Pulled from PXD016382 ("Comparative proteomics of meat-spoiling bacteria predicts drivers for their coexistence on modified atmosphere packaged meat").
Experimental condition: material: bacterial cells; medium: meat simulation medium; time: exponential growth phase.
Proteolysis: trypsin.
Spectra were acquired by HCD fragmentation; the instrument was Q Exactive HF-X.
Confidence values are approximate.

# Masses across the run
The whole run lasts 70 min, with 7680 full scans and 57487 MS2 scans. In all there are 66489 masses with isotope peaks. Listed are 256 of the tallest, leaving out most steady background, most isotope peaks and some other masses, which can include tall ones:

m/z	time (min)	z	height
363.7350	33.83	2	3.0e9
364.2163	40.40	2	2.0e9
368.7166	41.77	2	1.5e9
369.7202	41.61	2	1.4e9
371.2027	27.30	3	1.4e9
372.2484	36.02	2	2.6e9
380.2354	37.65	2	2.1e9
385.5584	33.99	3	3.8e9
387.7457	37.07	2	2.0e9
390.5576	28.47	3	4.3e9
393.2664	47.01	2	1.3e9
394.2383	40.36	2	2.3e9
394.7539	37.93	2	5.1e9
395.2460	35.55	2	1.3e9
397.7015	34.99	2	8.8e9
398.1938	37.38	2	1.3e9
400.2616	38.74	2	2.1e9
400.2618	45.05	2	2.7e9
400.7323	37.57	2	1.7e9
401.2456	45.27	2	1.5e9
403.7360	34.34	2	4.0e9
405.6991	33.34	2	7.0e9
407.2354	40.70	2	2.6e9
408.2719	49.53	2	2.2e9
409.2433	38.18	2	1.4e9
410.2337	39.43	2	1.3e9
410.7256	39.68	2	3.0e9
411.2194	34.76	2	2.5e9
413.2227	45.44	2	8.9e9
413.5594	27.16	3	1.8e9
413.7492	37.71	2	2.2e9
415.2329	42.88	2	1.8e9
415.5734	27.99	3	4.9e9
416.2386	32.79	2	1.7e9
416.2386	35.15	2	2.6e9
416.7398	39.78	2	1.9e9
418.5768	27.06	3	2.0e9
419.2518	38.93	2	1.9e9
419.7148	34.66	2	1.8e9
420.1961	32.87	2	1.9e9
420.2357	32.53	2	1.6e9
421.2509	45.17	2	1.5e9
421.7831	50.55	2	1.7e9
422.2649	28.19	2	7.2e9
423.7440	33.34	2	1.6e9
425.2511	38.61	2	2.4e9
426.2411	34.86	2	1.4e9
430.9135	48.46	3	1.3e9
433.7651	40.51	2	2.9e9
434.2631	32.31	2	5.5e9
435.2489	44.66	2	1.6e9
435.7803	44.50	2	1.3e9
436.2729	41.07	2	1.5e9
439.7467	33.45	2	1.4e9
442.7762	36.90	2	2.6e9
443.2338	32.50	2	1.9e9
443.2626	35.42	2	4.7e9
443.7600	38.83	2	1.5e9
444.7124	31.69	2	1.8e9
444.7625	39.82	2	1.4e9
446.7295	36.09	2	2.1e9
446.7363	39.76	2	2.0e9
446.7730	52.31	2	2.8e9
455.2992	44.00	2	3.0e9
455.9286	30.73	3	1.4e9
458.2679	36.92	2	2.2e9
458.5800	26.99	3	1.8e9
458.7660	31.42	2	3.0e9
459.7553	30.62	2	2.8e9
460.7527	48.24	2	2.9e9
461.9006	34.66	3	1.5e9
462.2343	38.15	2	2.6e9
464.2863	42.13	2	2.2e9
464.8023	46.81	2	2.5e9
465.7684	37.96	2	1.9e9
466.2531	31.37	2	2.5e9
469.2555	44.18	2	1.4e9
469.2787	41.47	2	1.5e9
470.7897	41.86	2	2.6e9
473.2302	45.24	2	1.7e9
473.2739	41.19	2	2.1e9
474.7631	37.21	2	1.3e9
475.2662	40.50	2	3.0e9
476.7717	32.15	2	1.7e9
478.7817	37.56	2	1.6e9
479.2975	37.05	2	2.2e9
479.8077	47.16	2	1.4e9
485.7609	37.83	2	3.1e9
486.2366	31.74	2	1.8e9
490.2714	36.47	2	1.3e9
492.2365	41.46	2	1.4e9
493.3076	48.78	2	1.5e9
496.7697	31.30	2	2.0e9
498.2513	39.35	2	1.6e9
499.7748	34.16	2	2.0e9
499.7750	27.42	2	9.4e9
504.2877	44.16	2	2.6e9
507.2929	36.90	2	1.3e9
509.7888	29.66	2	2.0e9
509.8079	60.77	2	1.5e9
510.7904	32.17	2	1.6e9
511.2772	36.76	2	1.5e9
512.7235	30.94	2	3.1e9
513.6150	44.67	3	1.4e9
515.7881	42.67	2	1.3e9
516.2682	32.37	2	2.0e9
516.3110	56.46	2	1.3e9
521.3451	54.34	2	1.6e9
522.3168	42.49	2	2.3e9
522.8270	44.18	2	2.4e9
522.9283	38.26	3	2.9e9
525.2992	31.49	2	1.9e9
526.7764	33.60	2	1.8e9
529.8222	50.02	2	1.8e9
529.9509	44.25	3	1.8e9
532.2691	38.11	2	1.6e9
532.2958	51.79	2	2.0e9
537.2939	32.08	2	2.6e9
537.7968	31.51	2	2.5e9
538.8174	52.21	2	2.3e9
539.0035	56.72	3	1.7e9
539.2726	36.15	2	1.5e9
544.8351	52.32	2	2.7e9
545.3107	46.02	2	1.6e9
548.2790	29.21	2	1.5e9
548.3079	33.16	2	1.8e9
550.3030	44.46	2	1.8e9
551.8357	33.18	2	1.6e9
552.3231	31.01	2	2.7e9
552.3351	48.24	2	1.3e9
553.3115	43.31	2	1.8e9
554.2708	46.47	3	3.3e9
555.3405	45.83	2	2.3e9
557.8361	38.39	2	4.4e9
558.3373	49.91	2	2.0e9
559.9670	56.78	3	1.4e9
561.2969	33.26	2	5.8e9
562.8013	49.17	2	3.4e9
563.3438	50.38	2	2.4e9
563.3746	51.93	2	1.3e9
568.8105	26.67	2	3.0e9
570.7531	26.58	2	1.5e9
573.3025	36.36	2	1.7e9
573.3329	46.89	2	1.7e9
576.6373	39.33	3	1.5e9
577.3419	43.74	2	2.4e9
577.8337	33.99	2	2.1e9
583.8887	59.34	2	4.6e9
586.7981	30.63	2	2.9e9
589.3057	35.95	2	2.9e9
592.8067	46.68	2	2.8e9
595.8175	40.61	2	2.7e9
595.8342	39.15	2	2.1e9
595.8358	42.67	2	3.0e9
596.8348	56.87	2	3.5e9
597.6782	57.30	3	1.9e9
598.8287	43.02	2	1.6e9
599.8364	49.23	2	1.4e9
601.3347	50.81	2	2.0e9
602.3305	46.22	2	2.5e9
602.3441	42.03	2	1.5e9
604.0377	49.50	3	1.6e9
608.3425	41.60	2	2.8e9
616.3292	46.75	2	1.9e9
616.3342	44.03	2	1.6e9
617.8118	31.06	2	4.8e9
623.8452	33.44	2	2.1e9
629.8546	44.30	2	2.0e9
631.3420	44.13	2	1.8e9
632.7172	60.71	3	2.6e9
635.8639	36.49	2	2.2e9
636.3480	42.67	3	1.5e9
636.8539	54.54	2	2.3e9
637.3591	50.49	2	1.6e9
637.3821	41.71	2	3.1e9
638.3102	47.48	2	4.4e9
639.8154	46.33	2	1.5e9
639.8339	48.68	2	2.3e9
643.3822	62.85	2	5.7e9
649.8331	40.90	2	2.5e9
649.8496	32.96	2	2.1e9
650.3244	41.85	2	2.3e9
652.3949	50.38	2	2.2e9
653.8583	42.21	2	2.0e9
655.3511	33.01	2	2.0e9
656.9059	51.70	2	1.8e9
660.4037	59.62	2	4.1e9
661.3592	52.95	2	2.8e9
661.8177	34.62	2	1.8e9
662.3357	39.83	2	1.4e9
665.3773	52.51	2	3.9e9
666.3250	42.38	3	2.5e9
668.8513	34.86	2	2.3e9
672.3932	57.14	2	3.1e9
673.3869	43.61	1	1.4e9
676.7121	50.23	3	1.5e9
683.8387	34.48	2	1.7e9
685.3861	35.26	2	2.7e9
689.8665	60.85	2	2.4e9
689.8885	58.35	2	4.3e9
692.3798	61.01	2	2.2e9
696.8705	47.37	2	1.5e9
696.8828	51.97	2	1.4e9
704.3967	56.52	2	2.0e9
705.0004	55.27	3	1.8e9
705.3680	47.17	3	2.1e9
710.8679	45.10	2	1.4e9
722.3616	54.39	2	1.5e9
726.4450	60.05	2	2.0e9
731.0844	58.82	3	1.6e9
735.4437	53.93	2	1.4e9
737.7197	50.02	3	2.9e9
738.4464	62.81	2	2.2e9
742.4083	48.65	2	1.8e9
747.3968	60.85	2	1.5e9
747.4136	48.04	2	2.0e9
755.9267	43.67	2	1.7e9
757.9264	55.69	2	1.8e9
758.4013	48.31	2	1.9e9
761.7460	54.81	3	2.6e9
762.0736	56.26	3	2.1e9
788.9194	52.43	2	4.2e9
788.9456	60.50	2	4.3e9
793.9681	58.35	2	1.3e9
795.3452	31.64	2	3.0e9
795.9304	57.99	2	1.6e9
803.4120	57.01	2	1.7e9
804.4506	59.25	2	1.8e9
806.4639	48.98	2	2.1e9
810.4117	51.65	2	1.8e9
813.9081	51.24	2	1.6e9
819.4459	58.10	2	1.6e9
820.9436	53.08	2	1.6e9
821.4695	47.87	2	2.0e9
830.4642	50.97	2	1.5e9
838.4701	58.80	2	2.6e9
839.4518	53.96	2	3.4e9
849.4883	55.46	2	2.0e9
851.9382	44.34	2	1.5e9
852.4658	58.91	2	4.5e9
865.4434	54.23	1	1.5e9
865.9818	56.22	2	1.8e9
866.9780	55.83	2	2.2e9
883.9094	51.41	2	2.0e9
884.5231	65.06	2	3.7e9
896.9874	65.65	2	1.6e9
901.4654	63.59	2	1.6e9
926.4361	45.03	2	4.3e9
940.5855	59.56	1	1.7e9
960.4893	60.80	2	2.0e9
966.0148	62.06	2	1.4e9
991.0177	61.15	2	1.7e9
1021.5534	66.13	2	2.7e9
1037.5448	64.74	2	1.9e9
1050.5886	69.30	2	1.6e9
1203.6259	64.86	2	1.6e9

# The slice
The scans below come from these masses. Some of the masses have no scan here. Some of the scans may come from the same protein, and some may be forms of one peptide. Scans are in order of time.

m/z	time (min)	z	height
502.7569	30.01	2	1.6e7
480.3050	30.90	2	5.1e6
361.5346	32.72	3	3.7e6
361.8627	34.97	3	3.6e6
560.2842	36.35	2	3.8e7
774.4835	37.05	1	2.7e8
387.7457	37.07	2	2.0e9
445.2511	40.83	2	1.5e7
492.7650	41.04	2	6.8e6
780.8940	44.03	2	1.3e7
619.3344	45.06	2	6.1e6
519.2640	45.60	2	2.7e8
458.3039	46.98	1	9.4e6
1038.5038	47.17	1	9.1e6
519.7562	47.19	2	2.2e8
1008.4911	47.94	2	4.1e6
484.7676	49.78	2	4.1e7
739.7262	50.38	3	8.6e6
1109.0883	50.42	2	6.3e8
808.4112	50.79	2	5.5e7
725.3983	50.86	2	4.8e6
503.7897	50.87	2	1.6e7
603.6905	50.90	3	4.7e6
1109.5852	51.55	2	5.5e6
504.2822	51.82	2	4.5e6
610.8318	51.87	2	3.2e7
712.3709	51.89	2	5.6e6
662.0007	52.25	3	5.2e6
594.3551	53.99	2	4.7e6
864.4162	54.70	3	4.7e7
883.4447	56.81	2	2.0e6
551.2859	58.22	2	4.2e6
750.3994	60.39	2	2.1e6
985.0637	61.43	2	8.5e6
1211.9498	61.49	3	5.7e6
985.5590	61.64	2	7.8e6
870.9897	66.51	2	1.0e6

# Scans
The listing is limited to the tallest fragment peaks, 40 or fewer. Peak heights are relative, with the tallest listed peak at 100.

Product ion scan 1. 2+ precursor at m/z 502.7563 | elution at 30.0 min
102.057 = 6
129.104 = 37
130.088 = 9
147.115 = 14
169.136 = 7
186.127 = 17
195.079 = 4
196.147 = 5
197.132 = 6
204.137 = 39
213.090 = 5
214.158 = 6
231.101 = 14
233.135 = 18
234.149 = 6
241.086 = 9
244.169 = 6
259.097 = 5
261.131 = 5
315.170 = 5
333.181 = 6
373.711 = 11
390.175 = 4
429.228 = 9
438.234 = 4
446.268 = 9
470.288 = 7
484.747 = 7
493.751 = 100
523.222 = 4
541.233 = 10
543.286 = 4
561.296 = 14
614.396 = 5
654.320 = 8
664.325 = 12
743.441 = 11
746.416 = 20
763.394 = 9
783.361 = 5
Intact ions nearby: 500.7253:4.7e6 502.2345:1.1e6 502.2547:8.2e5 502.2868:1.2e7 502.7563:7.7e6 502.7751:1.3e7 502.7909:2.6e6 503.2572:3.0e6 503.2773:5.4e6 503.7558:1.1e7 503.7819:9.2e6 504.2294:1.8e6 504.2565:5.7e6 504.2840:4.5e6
Peaks accounted for:
ion	m/z
y1	147.115
y2	204.137
y3	333.181
y4	446.268
y5	561.296
y7	746.416
y7 2+	373.711
y8 2+	438.234
b2	259.097
y1-H2O	129.104
y1-NH3	130.088
y2-H2O	186.127
y3-H2O	315.170
y5-H2O	543.286
y8-H2O 2+	429.228
b2-H2O	241.086
b5-H2O	541.233
b6-H2O	654.320
b7-H2O	783.361
a1	102.057
a2	231.101
precursor-H2O 2+	493.751
Putative peptide: EEGKDLEGK
Match confidence: 99%
Other candidates: -
From: Fructose-1,6-bisphosphate aldolase, class II (fba, A0A1D2LKQ5)

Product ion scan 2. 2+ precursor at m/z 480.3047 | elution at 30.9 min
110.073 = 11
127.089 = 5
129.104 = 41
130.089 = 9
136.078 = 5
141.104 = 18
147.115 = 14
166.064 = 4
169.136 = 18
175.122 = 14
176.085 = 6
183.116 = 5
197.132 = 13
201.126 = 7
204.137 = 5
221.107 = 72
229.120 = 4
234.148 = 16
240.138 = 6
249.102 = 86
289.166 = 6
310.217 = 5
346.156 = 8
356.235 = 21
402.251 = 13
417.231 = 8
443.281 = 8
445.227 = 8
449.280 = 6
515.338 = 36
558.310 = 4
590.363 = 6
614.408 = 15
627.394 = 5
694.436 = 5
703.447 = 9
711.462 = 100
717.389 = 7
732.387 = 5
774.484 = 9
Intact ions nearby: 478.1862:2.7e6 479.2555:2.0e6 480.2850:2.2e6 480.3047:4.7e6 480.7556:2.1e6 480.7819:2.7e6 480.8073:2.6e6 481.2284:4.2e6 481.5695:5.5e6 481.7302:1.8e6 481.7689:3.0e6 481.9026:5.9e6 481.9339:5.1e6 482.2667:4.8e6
Peaks accounted for:
ion	m/z
y1	147.115
y2	234.148
y6	590.363
y7	703.447
y8	774.484
b6	627.394
y1-H2O	129.104
y1-NH3	130.089
b2-NH3	240.138
Putative peptide: (cam)-KAISLGVSK
Match confidence: 40%
Other candidates: -
From: Fructose-1,6-bisphosphate aldolase, class II (fba, A0A1D2LKQ5), if the peptide is right

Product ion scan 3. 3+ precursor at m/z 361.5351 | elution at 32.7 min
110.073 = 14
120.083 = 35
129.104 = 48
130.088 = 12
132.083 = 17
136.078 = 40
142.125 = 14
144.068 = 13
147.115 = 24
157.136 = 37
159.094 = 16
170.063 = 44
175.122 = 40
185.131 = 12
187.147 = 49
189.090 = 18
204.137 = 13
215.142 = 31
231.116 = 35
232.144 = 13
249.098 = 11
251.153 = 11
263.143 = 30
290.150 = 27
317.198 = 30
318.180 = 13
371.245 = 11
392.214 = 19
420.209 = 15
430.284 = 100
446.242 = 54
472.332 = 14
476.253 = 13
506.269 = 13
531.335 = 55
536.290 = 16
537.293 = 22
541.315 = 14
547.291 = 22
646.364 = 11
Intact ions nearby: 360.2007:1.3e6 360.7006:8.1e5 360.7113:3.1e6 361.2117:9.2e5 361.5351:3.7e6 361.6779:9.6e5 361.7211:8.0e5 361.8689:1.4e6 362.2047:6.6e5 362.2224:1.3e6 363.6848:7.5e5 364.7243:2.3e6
Peaks accounted for:
ion	m/z
y1	147.115
y2	204.137
y3	318.180
y5	476.253
y6	547.291
y7	646.364
y8 2+	392.214
y1-H2O	129.104
y1-NH3	130.088
imm H	110.073
imm W	159.094
Putative peptide: WIHVAGTNGK
Match confidence: 99%
Other candidates: -
From: Dihydrofolate synthase/folylpolyglutamate synthase (CNY62_01290, A0A1D2LS78)

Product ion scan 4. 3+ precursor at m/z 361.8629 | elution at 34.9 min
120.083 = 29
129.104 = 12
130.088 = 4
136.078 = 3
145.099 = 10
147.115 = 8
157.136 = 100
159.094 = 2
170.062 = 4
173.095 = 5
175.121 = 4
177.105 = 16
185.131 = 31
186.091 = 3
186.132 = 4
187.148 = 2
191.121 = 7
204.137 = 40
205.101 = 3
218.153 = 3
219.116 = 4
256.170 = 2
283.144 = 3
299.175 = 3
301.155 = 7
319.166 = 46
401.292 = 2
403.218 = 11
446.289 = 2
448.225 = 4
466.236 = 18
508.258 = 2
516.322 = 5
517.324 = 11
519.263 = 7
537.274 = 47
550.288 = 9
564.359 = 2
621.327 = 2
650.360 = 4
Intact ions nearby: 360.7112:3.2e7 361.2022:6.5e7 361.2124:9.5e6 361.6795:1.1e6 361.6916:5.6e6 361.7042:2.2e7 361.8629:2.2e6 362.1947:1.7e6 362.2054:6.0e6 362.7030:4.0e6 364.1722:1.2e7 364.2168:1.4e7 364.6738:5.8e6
Peaks accounted for: no assignments
Putative peptide: not identified

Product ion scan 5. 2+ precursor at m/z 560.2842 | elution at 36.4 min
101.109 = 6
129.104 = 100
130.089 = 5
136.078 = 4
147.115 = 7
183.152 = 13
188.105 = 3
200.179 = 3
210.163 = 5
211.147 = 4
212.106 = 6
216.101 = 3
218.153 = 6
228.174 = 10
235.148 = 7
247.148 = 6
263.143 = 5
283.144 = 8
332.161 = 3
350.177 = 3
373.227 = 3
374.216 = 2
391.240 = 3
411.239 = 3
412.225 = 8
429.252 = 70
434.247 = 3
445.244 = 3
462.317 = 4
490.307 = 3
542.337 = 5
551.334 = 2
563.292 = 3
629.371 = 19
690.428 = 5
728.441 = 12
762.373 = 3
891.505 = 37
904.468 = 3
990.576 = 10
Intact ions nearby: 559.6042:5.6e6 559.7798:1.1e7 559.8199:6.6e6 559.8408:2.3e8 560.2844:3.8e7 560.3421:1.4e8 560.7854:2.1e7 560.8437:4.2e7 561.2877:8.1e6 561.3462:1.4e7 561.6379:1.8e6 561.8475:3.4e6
Peaks accounted for:
ion	m/z
y1	147.115
y3	434.247
y4	563.292
y7	904.468
b2	216.101
y1-H2O	129.104
y1-NH3	130.089
a2	188.105
imm K	101.109
Putative peptide: NTNNLEWTK
Match confidence: 70%
Other candidates: -
From: Fructose-1,6-bisphosphate aldolase, class II (fba, A0A1D2LKQ5), if the peptide is right

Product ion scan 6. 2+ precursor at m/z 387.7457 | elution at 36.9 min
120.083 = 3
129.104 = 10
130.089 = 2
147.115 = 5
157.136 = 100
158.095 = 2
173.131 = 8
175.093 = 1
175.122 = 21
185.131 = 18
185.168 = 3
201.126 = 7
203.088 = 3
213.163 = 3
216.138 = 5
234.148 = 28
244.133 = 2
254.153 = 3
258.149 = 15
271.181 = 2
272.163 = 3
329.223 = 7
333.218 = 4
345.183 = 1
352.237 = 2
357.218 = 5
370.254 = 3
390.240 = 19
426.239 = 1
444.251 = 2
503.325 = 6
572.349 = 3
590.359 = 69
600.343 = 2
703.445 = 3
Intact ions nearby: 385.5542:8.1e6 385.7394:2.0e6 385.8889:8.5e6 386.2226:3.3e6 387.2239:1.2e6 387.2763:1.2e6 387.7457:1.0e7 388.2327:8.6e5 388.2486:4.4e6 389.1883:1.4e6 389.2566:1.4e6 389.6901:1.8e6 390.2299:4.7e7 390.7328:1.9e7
Peaks accounted for:
ion	m/z
y1	147.115
y2	234.148
y3	333.218
y4	390.240
y5	503.325
y6	590.359
y7	703.445
b2	185.131
b3	272.163
y1-H2O	129.104
y1-NH3	130.089
y2-H2O	216.138
y6-H2O	572.349
b3-H2O	254.153
a2	157.136
int IS-CO	173.131
int IS	201.126
int GVS	244.133
int SLG	258.149
int SLGV	357.218
Putative peptide: AISLGVSK
Match confidence: 99%
Other candidates: -
From: Fructose-1,6-bisphosphate aldolase, class II (fba, A0A1D2LKQ5)

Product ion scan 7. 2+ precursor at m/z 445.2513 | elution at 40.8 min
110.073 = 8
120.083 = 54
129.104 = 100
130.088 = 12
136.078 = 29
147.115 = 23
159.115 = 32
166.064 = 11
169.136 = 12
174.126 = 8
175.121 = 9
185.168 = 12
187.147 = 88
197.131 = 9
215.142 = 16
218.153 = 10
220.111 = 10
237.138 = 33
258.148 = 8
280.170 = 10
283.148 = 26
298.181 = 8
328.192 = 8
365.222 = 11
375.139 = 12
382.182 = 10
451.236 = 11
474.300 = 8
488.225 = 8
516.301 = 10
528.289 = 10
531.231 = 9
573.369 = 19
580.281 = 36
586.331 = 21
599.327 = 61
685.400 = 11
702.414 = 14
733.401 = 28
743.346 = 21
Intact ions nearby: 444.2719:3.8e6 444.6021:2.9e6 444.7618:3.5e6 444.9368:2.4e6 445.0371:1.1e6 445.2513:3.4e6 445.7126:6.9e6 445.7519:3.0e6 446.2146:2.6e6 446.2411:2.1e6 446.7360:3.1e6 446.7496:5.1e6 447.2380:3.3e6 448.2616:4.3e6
Peaks accounted for:
ion	m/z
y1	147.115
y4	474.300
y5	573.369
y6	733.401
b4	531.231
y1-NH3	130.088
a1	129.104
int VDL	328.192
int C(cam)VD	375.139
int C(cam)VDL	488.225
Putative peptide: (cam)-VC(cam)VDLVK
Match confidence: 75%
Other candidates: -
From: Fructose-1,6-bisphosphate aldolase, class II (fba, A0A1D2LKQ5), if the peptide is right

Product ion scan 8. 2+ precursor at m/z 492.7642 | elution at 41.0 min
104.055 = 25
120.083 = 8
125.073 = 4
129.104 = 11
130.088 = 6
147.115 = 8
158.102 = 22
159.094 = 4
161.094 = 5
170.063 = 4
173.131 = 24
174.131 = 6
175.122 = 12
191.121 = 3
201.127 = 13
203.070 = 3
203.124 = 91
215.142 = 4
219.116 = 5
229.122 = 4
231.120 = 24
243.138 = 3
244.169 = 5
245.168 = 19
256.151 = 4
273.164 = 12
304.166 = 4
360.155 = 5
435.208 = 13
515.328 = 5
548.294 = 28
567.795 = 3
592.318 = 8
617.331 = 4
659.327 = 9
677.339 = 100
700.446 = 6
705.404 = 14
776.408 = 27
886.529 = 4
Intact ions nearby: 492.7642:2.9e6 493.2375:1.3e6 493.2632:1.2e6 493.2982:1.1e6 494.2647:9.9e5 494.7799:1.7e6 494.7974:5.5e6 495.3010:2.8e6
Peaks accounted for:
ion	m/z
y1	147.115
y1-NH3	130.088
a2	161.094
imm M	104.055
imm F	120.083
Putative peptide: TSM(ox)EIFIK
Match confidence: 60%
Other candidates: -
From: Acyl-CoA thioesterase (ykhA, A0A1D2JWZ4), if the peptide is right

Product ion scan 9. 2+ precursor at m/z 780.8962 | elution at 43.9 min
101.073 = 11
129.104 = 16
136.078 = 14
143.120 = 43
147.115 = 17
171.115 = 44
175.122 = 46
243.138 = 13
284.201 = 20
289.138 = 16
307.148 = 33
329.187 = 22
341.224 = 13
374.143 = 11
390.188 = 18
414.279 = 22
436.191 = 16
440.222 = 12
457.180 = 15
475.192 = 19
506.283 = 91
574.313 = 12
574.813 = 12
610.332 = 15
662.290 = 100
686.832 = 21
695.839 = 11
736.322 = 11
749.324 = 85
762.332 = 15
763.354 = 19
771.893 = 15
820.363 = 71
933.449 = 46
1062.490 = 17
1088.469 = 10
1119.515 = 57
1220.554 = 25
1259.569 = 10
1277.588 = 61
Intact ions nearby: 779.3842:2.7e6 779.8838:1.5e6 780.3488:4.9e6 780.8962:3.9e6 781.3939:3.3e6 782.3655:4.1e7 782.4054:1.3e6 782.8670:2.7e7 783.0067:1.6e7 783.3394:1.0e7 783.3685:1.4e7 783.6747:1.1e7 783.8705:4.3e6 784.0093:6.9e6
Peaks accounted for:
ion	m/z
y1	147.115
y2	307.148
y3	436.191
y5	662.290
y6	749.324
y7	820.363
y8	933.449
y9	1062.490
y10	1119.515
y11	1220.554
y12	1277.588
y13 2+	695.839
b2	171.115
b3	284.201
b4	341.224
y1-H2O	129.104
y2-H2O	289.138
y12-H2O	1259.569
y13-H2O 2+	686.832
b7-H2O	610.332
a2	143.120
precursor-H2O 2+	771.893
int EL	243.138
int IGTG	329.187
Putative peptide: GIIGTGELASPEEC(cam)K
Match confidence: 99%
Other candidates: -
From: Fructose-1,6-bisphosphate aldolase, class II (fba, A0A1D2LKQ5)

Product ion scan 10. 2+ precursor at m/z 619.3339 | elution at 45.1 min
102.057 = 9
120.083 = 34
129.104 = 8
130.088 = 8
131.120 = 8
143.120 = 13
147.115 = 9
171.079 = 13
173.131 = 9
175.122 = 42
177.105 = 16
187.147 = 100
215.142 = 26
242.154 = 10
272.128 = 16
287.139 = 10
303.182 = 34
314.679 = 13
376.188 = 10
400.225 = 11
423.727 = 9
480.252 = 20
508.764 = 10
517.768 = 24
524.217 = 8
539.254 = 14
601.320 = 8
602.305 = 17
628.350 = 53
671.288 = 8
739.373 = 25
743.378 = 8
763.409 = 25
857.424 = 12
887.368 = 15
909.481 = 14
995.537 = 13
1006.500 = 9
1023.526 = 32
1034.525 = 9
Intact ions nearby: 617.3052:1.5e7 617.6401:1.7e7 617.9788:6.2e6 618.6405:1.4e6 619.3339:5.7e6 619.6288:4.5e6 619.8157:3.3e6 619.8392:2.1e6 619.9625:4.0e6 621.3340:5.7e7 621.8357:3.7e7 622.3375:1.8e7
Peaks accounted for:
ion	m/z
y1	147.115
y3	376.188
y4	539.254
y6	739.373
y8	909.481
y9	1023.526
b2	215.142
y1-H2O	129.104
y1-NH3	130.088
y9-NH3	1006.500
a2	187.147
Putative peptide: TLNGLSLYNDK
Match confidence: 99%
Other candidates: -
From: Uncharacterized protein (BTBSAS_30036, A0A1D2JQY4)

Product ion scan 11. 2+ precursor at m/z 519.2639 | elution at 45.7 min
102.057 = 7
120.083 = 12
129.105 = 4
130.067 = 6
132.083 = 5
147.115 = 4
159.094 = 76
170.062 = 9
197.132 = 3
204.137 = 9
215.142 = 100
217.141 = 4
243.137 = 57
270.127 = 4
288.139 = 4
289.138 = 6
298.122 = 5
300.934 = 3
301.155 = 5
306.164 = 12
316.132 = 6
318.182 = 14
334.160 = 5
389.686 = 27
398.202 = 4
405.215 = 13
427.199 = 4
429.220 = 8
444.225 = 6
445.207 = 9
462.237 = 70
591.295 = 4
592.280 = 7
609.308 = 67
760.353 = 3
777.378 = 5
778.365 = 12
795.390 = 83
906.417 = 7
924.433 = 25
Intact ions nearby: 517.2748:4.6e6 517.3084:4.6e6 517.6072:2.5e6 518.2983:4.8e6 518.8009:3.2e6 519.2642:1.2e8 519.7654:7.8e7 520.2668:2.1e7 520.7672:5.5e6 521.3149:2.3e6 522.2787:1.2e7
Peaks accounted for:
ion	m/z
y1	147.115
y2	204.137
y3	318.182
y4	405.215
y5	462.237
y6	609.308
y7	795.390
y7 2+	398.202
y8	924.433
b2	243.137
b3	429.220
y1-H2O	129.105
y3-NH3	301.155
y5-H2O	444.225
y5-NH3	445.207
y6-H2O	591.295
y6-NH3	592.280
y7-H2O	777.378
y7-NH3	778.365
y7-NH3 2+	389.686
y8-H2O	906.417
a2	215.142
int EW-CO	288.139
int EW-H2O	298.122
int WF-CO	306.164
int EW	316.132
int WF	334.160
imm E	102.057
imm F	120.083
imm W	159.094
Putative peptide: IEWFGSNGK
Match confidence: 99%
Other candidates: -
From: Fructose-1,6-bisphosphate aldolase, class II (fba, A0A1D2LKQ5)

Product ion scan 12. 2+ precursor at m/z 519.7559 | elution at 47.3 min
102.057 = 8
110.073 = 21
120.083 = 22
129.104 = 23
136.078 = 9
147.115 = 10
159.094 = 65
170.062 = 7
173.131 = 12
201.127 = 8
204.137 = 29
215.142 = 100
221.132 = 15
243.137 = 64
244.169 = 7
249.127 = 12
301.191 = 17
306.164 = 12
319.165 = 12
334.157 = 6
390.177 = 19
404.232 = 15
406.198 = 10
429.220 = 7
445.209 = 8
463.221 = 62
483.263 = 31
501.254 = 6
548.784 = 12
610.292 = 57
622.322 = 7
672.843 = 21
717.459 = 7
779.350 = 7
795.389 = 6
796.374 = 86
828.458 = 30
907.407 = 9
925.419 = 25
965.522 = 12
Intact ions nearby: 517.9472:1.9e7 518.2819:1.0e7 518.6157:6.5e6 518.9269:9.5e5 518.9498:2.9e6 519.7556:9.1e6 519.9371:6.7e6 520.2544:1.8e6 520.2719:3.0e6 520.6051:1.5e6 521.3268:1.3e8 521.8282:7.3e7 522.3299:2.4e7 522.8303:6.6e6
Compared with scan 11, this peptide measures about 0.98 Da heavier. Recurring here: that scan's b2, b3, y1 and y2. Shifted by that mass: scan 11's y3 to 319.165, y4 to 406.198, y5 to 463.221, y6 to 610.292, y7 to 796.374.
Peaks accounted for:
ion	m/z
y1	147.115
y2	204.137
y3	319.165
y4	406.198
y5	463.221
y6	610.292
y7	796.374
y8	925.419
b2	243.137
b3	429.220
y1-H2O	129.104
y5-H2O	445.209
y7-NH3	779.350
y7-NH3 2+	390.177
y8-H2O	907.407
a2	215.142
imm E	102.057
imm F	120.083
imm W	159.094
Putative peptide: IEWFGSN(deam)GK
Match confidence: 99%
Other candidates: -
From: Fructose-1,6-bisphosphate aldolase, class II (fba, A0A1D2LKQ5)

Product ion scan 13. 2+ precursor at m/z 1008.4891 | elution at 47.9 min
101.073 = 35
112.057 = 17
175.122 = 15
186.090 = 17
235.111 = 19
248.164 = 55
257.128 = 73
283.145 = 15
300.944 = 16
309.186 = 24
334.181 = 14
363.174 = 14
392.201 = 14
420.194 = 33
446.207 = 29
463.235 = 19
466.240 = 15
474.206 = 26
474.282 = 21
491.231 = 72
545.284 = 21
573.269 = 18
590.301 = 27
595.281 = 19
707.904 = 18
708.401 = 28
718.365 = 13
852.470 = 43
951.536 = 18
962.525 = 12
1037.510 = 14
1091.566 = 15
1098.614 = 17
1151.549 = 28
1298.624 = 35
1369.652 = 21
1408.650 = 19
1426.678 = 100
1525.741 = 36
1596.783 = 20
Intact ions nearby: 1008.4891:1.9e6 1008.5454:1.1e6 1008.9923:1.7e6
Peaks accounted for:
ion	m/z
y2	248.164
y3	466.240
y4	595.281
y8	1037.510
y9	1151.549
y10	1298.624
y11	1369.652
y12	1426.678
y13	1525.741
y14	1596.783
b3	257.128
b4	420.194
b5	491.231
b6	590.301
b8	718.365
b5-NH3	474.206
b6-NH3	573.269
a2	101.073
a4	392.201
a5	463.235
int GQ	186.090
int YA	235.111
int YAV	334.181
int QYA	363.174
Putative peptide: AGQYAVGAFNTNNLEW(diox)TK
Match confidence: 90%
Other candidates: -
From: Fructose-1,6-bisphosphate aldolase, class II (fba, A0A1D2LKQ5)

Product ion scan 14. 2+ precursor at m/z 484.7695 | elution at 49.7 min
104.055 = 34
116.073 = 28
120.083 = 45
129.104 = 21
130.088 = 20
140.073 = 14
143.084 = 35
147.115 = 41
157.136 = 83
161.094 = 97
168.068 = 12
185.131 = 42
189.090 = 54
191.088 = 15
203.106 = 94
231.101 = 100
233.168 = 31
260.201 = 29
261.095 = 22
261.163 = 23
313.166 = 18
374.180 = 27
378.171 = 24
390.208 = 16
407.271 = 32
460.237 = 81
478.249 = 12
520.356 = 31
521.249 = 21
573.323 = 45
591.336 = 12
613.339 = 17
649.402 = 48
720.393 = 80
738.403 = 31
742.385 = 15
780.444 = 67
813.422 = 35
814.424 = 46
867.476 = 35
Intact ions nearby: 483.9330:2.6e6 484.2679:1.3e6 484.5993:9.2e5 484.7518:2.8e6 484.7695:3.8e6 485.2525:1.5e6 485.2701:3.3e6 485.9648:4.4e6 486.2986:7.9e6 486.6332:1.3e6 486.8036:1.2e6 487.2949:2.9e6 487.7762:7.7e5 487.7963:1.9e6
Peaks accounted for:
ion	m/z
y1	147.115
y2	260.201
y3	407.271
y4	520.356
y5	649.402
y6	780.444
y7	867.476
b2	189.090
y1-H2O	129.104
y1-NH3	130.088
a2	161.094
int MEI	374.180
int EIF	390.208
int MEIF	521.249
imm M	104.055
imm F	120.083
Putative peptide: TSMEIFIK
Match confidence: 99%
Other candidates: -
From: Acyl-CoA thioesterase (ykhA, A0A1D2JWZ4)

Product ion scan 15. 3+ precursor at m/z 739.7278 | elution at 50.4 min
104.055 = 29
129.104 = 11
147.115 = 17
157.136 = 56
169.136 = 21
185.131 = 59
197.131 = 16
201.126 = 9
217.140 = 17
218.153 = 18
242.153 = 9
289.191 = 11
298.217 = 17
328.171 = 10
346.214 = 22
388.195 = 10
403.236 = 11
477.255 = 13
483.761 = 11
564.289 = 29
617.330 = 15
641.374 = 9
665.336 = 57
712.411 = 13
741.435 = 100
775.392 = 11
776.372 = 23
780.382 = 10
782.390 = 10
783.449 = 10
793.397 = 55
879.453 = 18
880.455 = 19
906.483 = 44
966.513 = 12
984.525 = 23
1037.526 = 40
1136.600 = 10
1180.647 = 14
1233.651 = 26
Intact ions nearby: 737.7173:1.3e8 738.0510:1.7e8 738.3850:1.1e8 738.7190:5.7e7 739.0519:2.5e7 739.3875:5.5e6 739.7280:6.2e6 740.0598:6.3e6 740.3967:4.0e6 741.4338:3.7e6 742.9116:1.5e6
Peaks accounted for:
ion	m/z
y1	147.115
y2	218.153
y3	289.191
y4	346.214
y5	477.255
y6	564.289
y7	665.336
y8	793.397
y9	906.483
y10	1037.526
y11	1136.600
y12	1233.651
y12 2+	617.330
b2	185.131
b3	298.217
b7	641.374
b8	712.411
b9	783.449
b11	984.525
b13	1180.647
y1-H2O	129.104
y2-NH3	201.126
y8-H2O	775.392
y8-NH3	776.372
y8-H2O 2+	388.195
y18-H2O 2+	879.453
b11-H2O	966.513
a2	157.136
int PV-CO	169.136
int PV	197.131
int IQ	242.153
int PVM	328.171
imm M	104.055
Putative peptide: AILSGAQAANSPVMIQTSMGAAK
Match confidence: 99%
Other candidates: -
From: Fructose-1,6-bisphosphate aldolase, class II (fba, A0A1D2LKQ5)

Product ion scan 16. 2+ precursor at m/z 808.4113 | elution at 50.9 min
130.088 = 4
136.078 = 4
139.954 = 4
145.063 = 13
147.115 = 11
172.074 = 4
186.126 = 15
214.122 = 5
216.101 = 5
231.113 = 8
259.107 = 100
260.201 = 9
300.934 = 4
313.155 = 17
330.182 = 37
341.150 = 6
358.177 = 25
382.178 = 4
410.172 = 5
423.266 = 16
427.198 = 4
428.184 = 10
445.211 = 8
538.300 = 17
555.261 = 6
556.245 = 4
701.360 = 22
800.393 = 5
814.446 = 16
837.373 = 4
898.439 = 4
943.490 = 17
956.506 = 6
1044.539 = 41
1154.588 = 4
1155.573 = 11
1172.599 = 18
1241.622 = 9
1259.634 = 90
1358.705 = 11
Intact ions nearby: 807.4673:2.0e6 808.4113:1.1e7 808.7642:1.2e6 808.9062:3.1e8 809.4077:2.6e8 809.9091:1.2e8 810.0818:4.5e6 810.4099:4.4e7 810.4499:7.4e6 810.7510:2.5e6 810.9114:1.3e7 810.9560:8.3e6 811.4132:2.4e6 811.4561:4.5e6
Peaks accounted for:
ion	m/z
y8	956.506
b11	1154.588
Putative peptide: EMASQLGLARPWEQ
Match confidence: 60%
Other candidates: -
From: Acyl-CoA thioesterase (ykhA, A0A1D2JWZ4), if the peptide is right

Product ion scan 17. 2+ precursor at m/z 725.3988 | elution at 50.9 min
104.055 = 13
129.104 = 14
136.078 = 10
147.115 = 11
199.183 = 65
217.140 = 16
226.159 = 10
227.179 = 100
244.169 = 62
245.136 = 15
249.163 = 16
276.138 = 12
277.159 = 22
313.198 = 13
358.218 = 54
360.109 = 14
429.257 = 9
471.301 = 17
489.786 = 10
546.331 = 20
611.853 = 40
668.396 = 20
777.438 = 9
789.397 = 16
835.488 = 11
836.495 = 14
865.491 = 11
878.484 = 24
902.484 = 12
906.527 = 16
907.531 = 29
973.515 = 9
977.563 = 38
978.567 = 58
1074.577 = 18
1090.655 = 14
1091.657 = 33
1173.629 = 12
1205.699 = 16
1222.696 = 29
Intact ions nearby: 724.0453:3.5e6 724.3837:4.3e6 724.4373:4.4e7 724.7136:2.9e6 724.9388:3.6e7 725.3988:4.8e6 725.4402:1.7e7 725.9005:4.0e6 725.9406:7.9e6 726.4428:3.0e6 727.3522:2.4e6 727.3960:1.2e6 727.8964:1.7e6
Peaks accounted for:
ion	m/z
y7	789.397
y8	902.484
y9	973.515
y10	1074.577
y11	1173.629
b2	277.159
b3-H2O	358.218
a2	249.163
imm Y	136.078
Putative peptide: YLVTAIIQSNDGR
Match confidence: 90%
Other candidates: -
From: Adenine DNA glycosylase (mutY, A0A2X0S7G7)
Apparently also in the isolation window: ILMLAANHILNPK (2+), giving y1 147.115, b2 227.179, y2 244.169, y4 471.301, y7 835.488, y8 906.527, y9 977.563, b10 1090.655

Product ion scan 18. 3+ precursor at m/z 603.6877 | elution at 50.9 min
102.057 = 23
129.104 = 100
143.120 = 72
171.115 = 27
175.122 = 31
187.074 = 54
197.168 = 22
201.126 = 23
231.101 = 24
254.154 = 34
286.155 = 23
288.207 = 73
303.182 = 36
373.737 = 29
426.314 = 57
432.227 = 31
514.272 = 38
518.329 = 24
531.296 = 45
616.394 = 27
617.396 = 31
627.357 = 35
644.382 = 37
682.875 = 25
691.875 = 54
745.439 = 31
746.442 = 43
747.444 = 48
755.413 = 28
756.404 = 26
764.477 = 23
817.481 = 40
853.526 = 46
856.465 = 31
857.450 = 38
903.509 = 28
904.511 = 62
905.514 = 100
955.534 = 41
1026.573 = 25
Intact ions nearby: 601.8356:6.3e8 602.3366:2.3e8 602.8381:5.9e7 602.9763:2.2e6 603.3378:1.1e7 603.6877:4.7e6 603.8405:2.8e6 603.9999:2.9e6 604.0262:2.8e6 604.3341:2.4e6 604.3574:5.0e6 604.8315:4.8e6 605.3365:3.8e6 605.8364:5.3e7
Peaks accounted for: no assignments
Putative peptide: no confident match

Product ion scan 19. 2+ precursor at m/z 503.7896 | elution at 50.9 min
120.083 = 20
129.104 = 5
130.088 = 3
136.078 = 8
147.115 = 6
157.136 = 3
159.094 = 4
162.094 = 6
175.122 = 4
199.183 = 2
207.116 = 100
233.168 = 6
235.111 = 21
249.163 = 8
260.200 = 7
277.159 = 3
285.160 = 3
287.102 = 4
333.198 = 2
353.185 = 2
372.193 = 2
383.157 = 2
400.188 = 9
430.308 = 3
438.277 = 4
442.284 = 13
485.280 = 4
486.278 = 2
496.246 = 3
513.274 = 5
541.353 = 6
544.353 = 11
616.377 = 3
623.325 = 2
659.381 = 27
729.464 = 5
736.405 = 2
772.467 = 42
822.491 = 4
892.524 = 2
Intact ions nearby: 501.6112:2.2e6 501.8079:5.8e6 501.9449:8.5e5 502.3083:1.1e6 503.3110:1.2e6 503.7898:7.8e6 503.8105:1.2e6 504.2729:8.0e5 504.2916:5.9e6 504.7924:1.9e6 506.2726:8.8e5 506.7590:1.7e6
Peaks accounted for:
ion	m/z
y1	147.115
y2	260.200
y4	430.308
y5	544.353
y6	659.381
y7	772.467
b2	235.111
y1-H2O	129.104
y1-NH3	130.088
a2	207.116
int NGL	285.160
int DNG	287.102
int IDNG	400.188
imm F	120.083
Putative peptide: SFIDNGLLK
Match confidence: 99%
Other candidates: -
From: Uncharacterized protein (BTBSAS_30036, A0A1D2JQY4)

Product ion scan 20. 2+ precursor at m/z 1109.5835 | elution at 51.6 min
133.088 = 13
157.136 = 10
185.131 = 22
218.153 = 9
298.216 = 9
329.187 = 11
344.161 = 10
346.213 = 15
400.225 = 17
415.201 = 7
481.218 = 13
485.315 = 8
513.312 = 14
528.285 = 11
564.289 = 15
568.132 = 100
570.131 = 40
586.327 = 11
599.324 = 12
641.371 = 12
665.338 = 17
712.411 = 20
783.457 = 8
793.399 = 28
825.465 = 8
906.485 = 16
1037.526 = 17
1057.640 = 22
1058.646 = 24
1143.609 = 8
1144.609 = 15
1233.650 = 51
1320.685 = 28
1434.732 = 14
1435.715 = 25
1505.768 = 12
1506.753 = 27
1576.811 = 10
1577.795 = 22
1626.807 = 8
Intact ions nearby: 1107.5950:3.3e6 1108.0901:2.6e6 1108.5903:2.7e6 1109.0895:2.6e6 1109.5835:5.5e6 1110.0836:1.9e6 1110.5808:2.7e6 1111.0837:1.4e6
Relative to scan 15, this peptide measures about 0.99 Da heavier. The peaks in common include scan 15's y2, y4, y6, y7, y8, y9, y10 and y12.
Peaks accounted for:
ion	m/z
y2	218.153
y4	346.213
y6	564.289
y7	665.338
y8	793.399
y9	906.485
y10	1037.526
y12	1233.650
y13	1320.685
y14	1435.715
y15	1506.753
y16	1577.795
b2	185.131
b3	298.216
b6	513.312
b7	641.371
b8	712.411
y4-NH3	329.187
a2	157.136
a6	485.315
int SGAQ	344.161
Putative peptide: AILSGAQAAN(deam)SPVMIQTSMGAAK
Match confidence: 75%
Other candidates: AILSGAQAANSPVMIQTSMGAAK via the M+1 peak, 25%
The extra dalton could be deamidation or an isotope peak.
From: Fructose-1,6-bisphosphate aldolase, class II (fba, A0A1D2LKQ5)

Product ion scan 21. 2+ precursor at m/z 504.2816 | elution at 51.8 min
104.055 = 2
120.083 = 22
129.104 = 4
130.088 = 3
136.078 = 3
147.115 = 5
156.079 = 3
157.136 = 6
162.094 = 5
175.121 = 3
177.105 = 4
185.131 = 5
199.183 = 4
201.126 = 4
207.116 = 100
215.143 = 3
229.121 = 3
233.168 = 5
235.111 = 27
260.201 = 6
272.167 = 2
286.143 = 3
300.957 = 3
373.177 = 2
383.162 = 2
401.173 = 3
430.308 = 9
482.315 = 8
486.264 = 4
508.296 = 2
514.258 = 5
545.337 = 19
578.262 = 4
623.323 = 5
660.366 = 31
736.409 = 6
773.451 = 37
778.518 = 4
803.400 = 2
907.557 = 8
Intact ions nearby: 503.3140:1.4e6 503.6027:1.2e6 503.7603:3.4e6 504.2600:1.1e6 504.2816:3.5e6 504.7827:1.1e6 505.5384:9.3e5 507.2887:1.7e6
Against scan 19, the neutral mass is about 0.98 Da heavier. The peaks in common include that scan's b2, y1, y2 and y4. Shifted by that mass: that scan's y5 to 545.337, y6 to 660.366, y7 to 773.451.
Peaks accounted for:
ion	m/z
y1	147.115
y2	260.201
y4	430.308
y5	545.337
y6	660.366
y7	773.451
b2	235.111
y1-H2O	129.104
y1-NH3	130.088
a2	207.116
int ID-CO	201.126
int ID	229.121
int N(deam)GL	286.143
int IDN(deam)G	401.173
imm F	120.083
Putative peptide: SFIDN(deam)GLLK
Match confidence: 99%
Other candidates: -
From: Uncharacterized protein (BTBSAS_30036, A0A1D2JQY4)

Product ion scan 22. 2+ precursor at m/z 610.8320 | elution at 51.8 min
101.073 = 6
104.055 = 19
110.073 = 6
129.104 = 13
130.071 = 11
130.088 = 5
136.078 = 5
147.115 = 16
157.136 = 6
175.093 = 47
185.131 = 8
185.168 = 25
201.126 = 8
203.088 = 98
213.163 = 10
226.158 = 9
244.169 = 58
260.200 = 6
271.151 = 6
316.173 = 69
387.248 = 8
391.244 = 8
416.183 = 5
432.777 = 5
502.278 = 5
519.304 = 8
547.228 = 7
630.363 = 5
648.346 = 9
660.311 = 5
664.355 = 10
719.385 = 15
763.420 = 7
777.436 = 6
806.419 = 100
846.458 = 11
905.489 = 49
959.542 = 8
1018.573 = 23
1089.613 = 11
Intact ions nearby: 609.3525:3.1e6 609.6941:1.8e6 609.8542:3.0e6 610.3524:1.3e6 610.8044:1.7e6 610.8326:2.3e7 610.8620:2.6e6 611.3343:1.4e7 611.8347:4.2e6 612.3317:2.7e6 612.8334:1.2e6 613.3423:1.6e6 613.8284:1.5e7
Peaks accounted for:
ion	m/z
y1	147.115
y2	260.200
y3	391.244
y4	519.304
y5	648.346
y6	719.385
y7	806.419
y8	905.489
y9	1018.573
y10	1089.613
b2	203.088
b3	316.173
b5	502.278
y1-H2O	129.104
y1-NH3	130.088
a2	175.093
int AL-CO	157.136
int AL	185.131
int LV-CO	185.168
int LV	213.163
int SAEQ	416.183
imm Q	101.073
imm M	104.055
Putative peptide: MALVSAEQMLK
Match confidence: 99%
Other candidates: -
From: Fructose-1,6-bisphosphate aldolase, class II (fba, A0A1D2LKQ5)

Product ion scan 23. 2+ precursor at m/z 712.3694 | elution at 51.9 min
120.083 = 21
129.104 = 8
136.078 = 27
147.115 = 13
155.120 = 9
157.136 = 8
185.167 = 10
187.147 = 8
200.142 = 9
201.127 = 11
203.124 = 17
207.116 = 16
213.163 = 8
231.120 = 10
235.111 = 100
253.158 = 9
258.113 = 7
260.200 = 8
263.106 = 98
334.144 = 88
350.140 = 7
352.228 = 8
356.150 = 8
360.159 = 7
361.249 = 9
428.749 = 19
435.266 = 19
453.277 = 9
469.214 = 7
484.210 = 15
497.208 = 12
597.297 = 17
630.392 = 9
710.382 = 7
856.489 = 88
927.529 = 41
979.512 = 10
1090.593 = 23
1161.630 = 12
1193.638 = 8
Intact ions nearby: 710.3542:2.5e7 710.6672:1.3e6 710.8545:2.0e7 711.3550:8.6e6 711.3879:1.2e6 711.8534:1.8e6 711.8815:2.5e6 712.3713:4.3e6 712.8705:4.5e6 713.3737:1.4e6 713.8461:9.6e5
Peaks accounted for:
ion	m/z
y1	147.115
y2	260.200
y5	630.392
y7	856.489
y7 2+	428.749
y8	927.529
y9	1090.593
y10	1161.630
b2	263.106
b3	334.144
b4	497.208
y1-H2O	129.104
a2	235.111
a4	469.214
int EQ	258.113
int PEE	356.150
int PEEQ	484.210
int PEEQI	597.297
int PEEQIL	710.382
imm F	120.083
imm Y	136.078
Putative peptide: DFAYAPEEQILK
Match confidence: 99%
Other candidates: -
From: Adenine DNA glycosylase (mutY, A0A2X0S7G7)

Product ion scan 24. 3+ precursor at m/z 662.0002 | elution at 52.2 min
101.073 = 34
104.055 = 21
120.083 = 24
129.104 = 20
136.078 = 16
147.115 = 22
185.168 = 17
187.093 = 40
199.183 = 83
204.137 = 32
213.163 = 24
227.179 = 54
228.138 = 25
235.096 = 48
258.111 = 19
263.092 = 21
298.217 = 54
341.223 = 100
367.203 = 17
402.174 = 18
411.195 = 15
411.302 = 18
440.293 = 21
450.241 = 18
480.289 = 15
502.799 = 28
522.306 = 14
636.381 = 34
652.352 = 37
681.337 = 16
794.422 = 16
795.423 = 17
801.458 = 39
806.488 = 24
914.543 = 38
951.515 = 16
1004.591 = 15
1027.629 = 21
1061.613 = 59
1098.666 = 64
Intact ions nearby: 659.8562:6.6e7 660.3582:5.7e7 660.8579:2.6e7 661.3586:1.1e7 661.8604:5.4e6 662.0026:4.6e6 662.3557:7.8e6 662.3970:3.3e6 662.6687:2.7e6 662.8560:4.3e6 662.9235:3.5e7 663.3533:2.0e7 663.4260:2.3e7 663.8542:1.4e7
Peaks accounted for:
ion	m/z
y1	147.115
b4-H2O	402.174
a2	101.073
imm F	120.083
imm Y	136.078
Putative peptide: AGQYAVGAFNTNNLEWTK
Match confidence: 60%
Other candidates: -
From: Fructose-1,6-bisphosphate aldolase, class II (fba, A0A1D2LKQ5), if the peptide is right

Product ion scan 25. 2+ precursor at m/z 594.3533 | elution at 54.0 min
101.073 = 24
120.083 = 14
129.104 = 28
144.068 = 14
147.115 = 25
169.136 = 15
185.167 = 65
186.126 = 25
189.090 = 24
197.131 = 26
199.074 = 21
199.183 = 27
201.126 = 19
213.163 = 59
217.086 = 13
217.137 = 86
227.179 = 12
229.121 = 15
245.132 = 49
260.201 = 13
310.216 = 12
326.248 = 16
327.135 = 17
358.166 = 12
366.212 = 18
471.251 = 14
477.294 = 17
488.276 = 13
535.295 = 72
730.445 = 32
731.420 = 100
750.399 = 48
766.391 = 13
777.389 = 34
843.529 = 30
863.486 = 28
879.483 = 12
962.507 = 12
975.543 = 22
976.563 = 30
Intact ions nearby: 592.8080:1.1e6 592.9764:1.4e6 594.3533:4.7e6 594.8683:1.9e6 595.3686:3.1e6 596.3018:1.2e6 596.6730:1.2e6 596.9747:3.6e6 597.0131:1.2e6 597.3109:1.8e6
Peaks accounted for:
ion	m/z
y1	147.115
y4	535.295
y6	731.420
y6 2+	366.212
y8	975.543
y8 2+	488.276
b2	213.163
b3	310.216
y1-H2O	129.104
a2	185.167
imm Q	101.073
imm F	120.083
Putative peptide: VLPFPVPYQK
Match confidence: 99%
Other candidates: -
From: Adenine DNA glycosylase (mutY, A0A2X0S7G7)

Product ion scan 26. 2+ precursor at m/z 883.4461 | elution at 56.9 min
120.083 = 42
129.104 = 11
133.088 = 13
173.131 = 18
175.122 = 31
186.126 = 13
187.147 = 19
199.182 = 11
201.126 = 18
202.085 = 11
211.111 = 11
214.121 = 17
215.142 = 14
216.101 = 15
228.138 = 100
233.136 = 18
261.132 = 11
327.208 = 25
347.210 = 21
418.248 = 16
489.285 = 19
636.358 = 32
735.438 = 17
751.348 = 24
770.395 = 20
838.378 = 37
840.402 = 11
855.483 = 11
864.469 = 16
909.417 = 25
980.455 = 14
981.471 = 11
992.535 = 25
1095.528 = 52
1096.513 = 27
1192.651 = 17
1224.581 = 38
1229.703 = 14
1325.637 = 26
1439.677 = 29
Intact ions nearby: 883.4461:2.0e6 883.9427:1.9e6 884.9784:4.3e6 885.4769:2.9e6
Peaks accounted for:
ion	m/z
y1	175.122
y3	347.210
y4	418.248
y5	489.285
y6	636.358
y8	864.469
y9	992.535
y11	1224.581
y12	1325.637
y13	1439.677
b2	228.138
b3	327.208
b2-NH3	211.111
int NV-CO	186.126
int NV	214.121
int NT	216.101
imm F	120.083
Putative peptide: INVNTECQEVFAAATR
Match confidence: 99%
Other candidates: -
From: Fructose-1,6-bisphosphate aldolase, class II (fba, A0A1D2LKQ5)

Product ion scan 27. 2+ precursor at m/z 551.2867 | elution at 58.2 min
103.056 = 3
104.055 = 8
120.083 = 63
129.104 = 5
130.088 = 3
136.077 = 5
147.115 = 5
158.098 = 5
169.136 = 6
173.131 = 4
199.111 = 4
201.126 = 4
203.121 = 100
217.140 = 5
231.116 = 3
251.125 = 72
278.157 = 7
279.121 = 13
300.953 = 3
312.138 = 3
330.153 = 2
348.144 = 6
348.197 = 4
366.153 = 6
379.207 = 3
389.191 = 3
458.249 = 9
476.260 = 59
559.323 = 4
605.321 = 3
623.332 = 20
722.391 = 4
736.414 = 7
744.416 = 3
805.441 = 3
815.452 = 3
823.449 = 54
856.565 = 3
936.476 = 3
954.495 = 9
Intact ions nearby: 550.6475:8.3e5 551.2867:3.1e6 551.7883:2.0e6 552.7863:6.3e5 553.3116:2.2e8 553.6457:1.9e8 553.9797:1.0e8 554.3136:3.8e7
Peaks accounted for:
ion	m/z
y1	147.115
y2	278.157
y3	379.207
y4	476.260
y5	623.332
y6	736.414
y7	823.449
y8	954.495
b2	279.121
b3	366.153
y1-H2O	129.104
y1-NH3	130.088
y4-H2O	458.249
y5-H2O	605.321
y7-H2O	805.441
y8-H2O	936.476
b3-H2O	348.144
a2	251.125
int SL-CO	173.131
int PT	199.111
int SL	201.126
int PTM	330.153
int SLF	348.197
imm M	104.055
imm F	120.083
Putative peptide: FMSLFPTMK
Match confidence: 99%
Other candidates: -
From: Adenine DNA glycosylase (mutY, A0A2X0S7G7)

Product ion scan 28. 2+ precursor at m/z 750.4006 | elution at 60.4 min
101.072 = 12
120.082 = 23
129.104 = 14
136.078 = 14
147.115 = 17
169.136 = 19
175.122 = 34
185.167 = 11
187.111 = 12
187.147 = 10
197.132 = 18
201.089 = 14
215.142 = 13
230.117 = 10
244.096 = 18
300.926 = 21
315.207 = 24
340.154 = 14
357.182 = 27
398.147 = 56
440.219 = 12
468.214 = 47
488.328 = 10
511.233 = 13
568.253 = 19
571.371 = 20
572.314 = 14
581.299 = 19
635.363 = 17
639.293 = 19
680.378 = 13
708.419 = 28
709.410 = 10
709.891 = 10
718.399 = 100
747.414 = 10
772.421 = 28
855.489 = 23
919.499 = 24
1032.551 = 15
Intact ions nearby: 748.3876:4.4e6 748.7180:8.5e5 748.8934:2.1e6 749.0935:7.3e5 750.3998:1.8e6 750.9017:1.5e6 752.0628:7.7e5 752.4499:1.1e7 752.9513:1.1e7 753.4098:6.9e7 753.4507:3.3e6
Peaks accounted for:
ion	m/z
y1	175.122
y4	488.328
y5	635.363
y6	772.421
y7	919.499
b3	340.154
b4	468.214
b5	581.299
y6-CH4SO	708.419
y7-CH4SO	855.489
y9-NH3 2+	572.314
a2	197.132
a4	440.219
precursor-CH4SO 2+	718.399
int LDQ	357.182
imm Q	101.072
imm F	120.082
Putative peptide: (pyro)-QLDQLFHM(ox)TLVR
Match confidence: 99%
Other candidates: -
From: Uncharacterized protein (BTBSAS_30036, A0A1D2JQY4)

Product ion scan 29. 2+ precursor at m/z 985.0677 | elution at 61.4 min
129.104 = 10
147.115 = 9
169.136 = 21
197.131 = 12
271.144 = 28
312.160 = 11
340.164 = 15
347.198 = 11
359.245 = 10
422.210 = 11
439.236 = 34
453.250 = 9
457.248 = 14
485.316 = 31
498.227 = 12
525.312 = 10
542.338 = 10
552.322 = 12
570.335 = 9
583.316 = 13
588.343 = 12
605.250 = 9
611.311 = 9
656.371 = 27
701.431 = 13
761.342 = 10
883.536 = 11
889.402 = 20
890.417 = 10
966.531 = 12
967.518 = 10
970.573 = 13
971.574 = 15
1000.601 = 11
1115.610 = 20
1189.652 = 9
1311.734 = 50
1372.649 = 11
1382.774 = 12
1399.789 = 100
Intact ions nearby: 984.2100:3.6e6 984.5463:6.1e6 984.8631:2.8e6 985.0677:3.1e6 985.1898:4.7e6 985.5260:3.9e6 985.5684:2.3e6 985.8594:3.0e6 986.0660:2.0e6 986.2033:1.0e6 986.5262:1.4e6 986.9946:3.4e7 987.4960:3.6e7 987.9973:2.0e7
Peaks accounted for:
ion	m/z
y1	147.115
y11	1189.652
y13	1399.789
b6	570.335
b5-H2O	453.250
b6-H2O	552.322
Putative peptide: ISVNGVPISDESIVALVEK
Match confidence: 60%
Other candidates: -
From: Dihydrofolate synthase/folylpolyglutamate synthase (CNY62_01290, A0A1D2LS78), if the peptide is right

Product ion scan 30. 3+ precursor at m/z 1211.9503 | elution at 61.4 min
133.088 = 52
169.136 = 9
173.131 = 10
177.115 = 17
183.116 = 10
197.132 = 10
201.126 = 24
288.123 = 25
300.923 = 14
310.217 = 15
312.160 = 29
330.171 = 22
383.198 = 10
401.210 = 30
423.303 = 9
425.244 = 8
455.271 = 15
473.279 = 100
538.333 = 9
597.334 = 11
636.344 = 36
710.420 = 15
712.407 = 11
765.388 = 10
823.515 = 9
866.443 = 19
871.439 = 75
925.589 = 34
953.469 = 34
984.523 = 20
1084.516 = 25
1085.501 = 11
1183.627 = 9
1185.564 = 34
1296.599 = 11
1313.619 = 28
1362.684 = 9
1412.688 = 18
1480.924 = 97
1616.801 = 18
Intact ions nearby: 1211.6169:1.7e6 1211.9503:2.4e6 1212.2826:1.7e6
Peaks accounted for:
ion	m/z
y4	473.279
y5	636.344
y6	765.388
y6 2+	383.198
y7	866.443
y8	953.469
y9	1084.516
y10	1185.564
y11	1313.619
y12	1412.688
y29 2+	1616.801
b2	201.126
b3	330.171
b4	401.210
b6	597.334
b7	710.420
b8	823.515
y4-H2O	455.271
y11-NH3	1296.599
b2-H2O	183.116
b3-H2O	312.160
a2	173.131
int PV-CO	169.136
int PV	197.132
int SEA	288.123
int PVL	310.217
int PVLI	423.303
Putative peptide: LSEAPVLIIDGAHNNEGIETFVQTMSTEYPTQK via the M+1 peak
Match confidence: 85%
Other candidates: -
From: Dihydrofolate synthase/folylpolyglutamate synthase (CNY62_01290, A0A1D2LS78)

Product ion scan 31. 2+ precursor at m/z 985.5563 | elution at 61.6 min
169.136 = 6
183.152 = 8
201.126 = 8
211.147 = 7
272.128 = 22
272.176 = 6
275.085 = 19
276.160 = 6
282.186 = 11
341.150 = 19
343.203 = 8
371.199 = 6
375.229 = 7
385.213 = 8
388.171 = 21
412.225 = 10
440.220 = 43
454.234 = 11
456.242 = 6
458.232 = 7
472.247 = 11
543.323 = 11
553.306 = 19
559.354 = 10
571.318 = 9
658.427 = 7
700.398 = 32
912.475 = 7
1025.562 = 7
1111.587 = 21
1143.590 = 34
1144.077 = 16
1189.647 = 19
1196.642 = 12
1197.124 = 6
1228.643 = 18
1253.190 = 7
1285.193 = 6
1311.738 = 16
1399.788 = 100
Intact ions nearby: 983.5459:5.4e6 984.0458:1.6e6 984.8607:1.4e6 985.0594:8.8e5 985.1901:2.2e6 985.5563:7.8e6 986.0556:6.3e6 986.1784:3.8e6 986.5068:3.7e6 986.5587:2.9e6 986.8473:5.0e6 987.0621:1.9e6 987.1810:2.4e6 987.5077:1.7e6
Peaks accounted for:
ion	m/z
y2	276.160
y3	375.229
y5	559.354
y6	658.427
y11	1189.647
y13	1399.788
y13 2+	700.398
b2	201.126
b5	472.247
b6	571.318
b3-H2O	282.186
b5-H2O	454.234
b6-H2O	553.306
a6	543.323
int PI-CO	183.152
int PI	211.147
int VN(deam)G	272.128
int VN(deam)GV	371.199
Putative peptide: ISVN(deam)GVPISDESIVALVEK
Match confidence: 90%
Other candidates: -
From: Dihydrofolate synthase/folylpolyglutamate synthase (CNY62_01290, A0A1D2LS78)

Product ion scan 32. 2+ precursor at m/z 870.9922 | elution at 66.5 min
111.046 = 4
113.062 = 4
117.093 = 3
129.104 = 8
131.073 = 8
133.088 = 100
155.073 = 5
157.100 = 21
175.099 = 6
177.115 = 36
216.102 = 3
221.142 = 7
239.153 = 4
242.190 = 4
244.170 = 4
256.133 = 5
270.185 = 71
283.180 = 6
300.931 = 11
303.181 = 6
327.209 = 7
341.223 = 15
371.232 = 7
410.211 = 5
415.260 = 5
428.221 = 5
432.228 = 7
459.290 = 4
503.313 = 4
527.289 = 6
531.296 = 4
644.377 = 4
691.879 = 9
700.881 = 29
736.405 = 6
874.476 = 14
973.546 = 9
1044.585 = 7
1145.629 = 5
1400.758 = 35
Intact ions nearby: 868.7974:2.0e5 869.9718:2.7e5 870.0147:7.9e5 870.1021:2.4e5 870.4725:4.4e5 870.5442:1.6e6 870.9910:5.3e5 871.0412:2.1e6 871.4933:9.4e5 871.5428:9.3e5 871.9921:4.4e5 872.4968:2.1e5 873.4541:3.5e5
Peaks accounted for:
ion	m/z
y2	303.181
y3	432.228
y4	531.296
y5	644.377
y7	874.476
y8	973.546
y9	1044.585
y10	1145.629
y13	1400.758
y13 2+	700.881
y14 2+	736.405
b1	157.100
b2	270.185
b3	341.223
y13-H2O 2+	691.879
a1	129.104
a2	242.190
int PGT	256.133
int PGTTA	428.221
int PGTTAV	527.289
Putative peptide: (carb)-LLAPGTTAVTELVEQR
Match confidence: 90%
Other candidates: -
From: Fructose-1,6-bisphosphate aldolase, class II (fba, A0A1D2LKQ5)

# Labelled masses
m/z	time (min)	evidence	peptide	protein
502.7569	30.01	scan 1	EEGKDLEGK	fba
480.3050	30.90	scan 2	(cam)-KAISLGVSK (only a guess)	fba, if the peptide is right
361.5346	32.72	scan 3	WIHVAGTNGK	Dihydrofolate synthase/folylpolyglutamate synthase (A0A1D2LS78)
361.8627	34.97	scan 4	unlabelled	-
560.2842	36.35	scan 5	NTNNLEWTK (uncertain)	fba, if the peptide is right
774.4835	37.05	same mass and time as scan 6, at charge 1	AISLGVSK	fba
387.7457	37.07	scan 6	AISLGVSK	fba
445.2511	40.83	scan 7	(cam)-VC(cam)VDLVK (uncertain)	fba, if the peptide is right
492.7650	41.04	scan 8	TSM(ox)EIFIK (uncertain)	ykhA, if the peptide is right
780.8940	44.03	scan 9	GIIGTGELASPEEC(cam)K	fba
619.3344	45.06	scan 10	TLNGLSLYNDK	Uncharacterized protein (A0A1D2JQY4)
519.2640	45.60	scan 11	IEWFGSNGK	fba
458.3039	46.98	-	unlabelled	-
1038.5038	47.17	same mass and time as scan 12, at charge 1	IEWFGSN(deam)GK	fba
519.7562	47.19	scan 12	IEWFGSN(deam)GK	fba
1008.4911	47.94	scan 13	AGQYAVGAFNTNNLEW(diox)TK	fba
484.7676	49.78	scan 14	TSMEIFIK	ykhA
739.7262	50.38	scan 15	AILSGAQAANSPVMIQTSMGAAK	fba
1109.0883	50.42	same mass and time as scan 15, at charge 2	AILSGAQAANSPVMIQTSMGAAK	fba
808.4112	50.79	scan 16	EMASQLGLARPWEQ (uncertain)	ykhA, if the peptide is right
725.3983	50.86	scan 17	YLVTAIIQSNDGR	mutY
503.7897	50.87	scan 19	SFIDNGLLK	Uncharacterized protein (A0A1D2JQY4)
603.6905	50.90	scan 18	unlabelled	-
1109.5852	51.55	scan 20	AILSGAQAAN(deam)SPVMIQTSMGAAK (uncertain)	fba
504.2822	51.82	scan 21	SFIDN(deam)GLLK	Uncharacterized protein (A0A1D2JQY4)
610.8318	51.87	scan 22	MALVSAEQMLK	fba
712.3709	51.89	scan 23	DFAYAPEEQILK	mutY
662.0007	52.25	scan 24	AGQYAVGAFNTNNLEWTK (uncertain)	fba, if the peptide is right
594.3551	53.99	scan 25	VLPFPVPYQK	mutY
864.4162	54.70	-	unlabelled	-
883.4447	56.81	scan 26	INVNTECQEVFAAATR	fba
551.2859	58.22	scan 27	FMSLFPTMK	mutY
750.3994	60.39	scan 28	(pyro)-QLDQLFHM(ox)TLVR	Uncharacterized protein (A0A1D2JQY4)
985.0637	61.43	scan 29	ISVNGVPISDESIVALVEK (uncertain)	Dihydrofolate synthase/folylpolyglutamate synthase (A0A1D2LS78), if the peptide is right
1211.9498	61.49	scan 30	LSEAPVLIIDGAHNNEGIETFVQTMSTEYPTQK via the M+1 peak	Dihydrofolate synthase/folylpolyglutamate synthase (A0A1D2LS78)
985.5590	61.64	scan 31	ISVN(deam)GVPISDESIVALVEK	Dihydrofolate synthase/folylpolyglutamate synthase (A0A1D2LS78)
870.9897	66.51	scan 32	(carb)-LLAPGTTAVTELVEQR	fba

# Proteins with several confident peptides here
- Scans 1, 6, 9, 11, 12, 13, 15, 20, 22, 26 and 32: 9 peptides of Fructose-1,6-bisphosphate aldolase, class II (fba, A0A1D2LKQ5). These scans cover residues 1-11, 15-55, 146-160, 221-244, 248-256 and 263-287 of its 288 residues. Scans 2, 5, 7 and 24 may belong here too.
- Scans 3, 30 and 31: 3 peptides of Dihydrofolate synthase/folylpolyglutamate synthase (CNY62_01290, A0A1D2LS78). These scans cover residues 43-52, 85-103 and 301-333 of its 435 residues. Scan 29 may belong here too.
- Scans 10, 19, 21 and 28: 3 peptides of Uncharacterized protein (BTBSAS_30036, A0A1D2JQY4). These scans cover residues 131-153 and 218-226 of its 328 residues.
- Scans 17, 23, 25 and 27: 4 peptides of Adenine DNA glycosylase (mutY, A0A2X0S7G7). These scans cover residues 61-81, 238-250 and 339-348 of its 360 residues.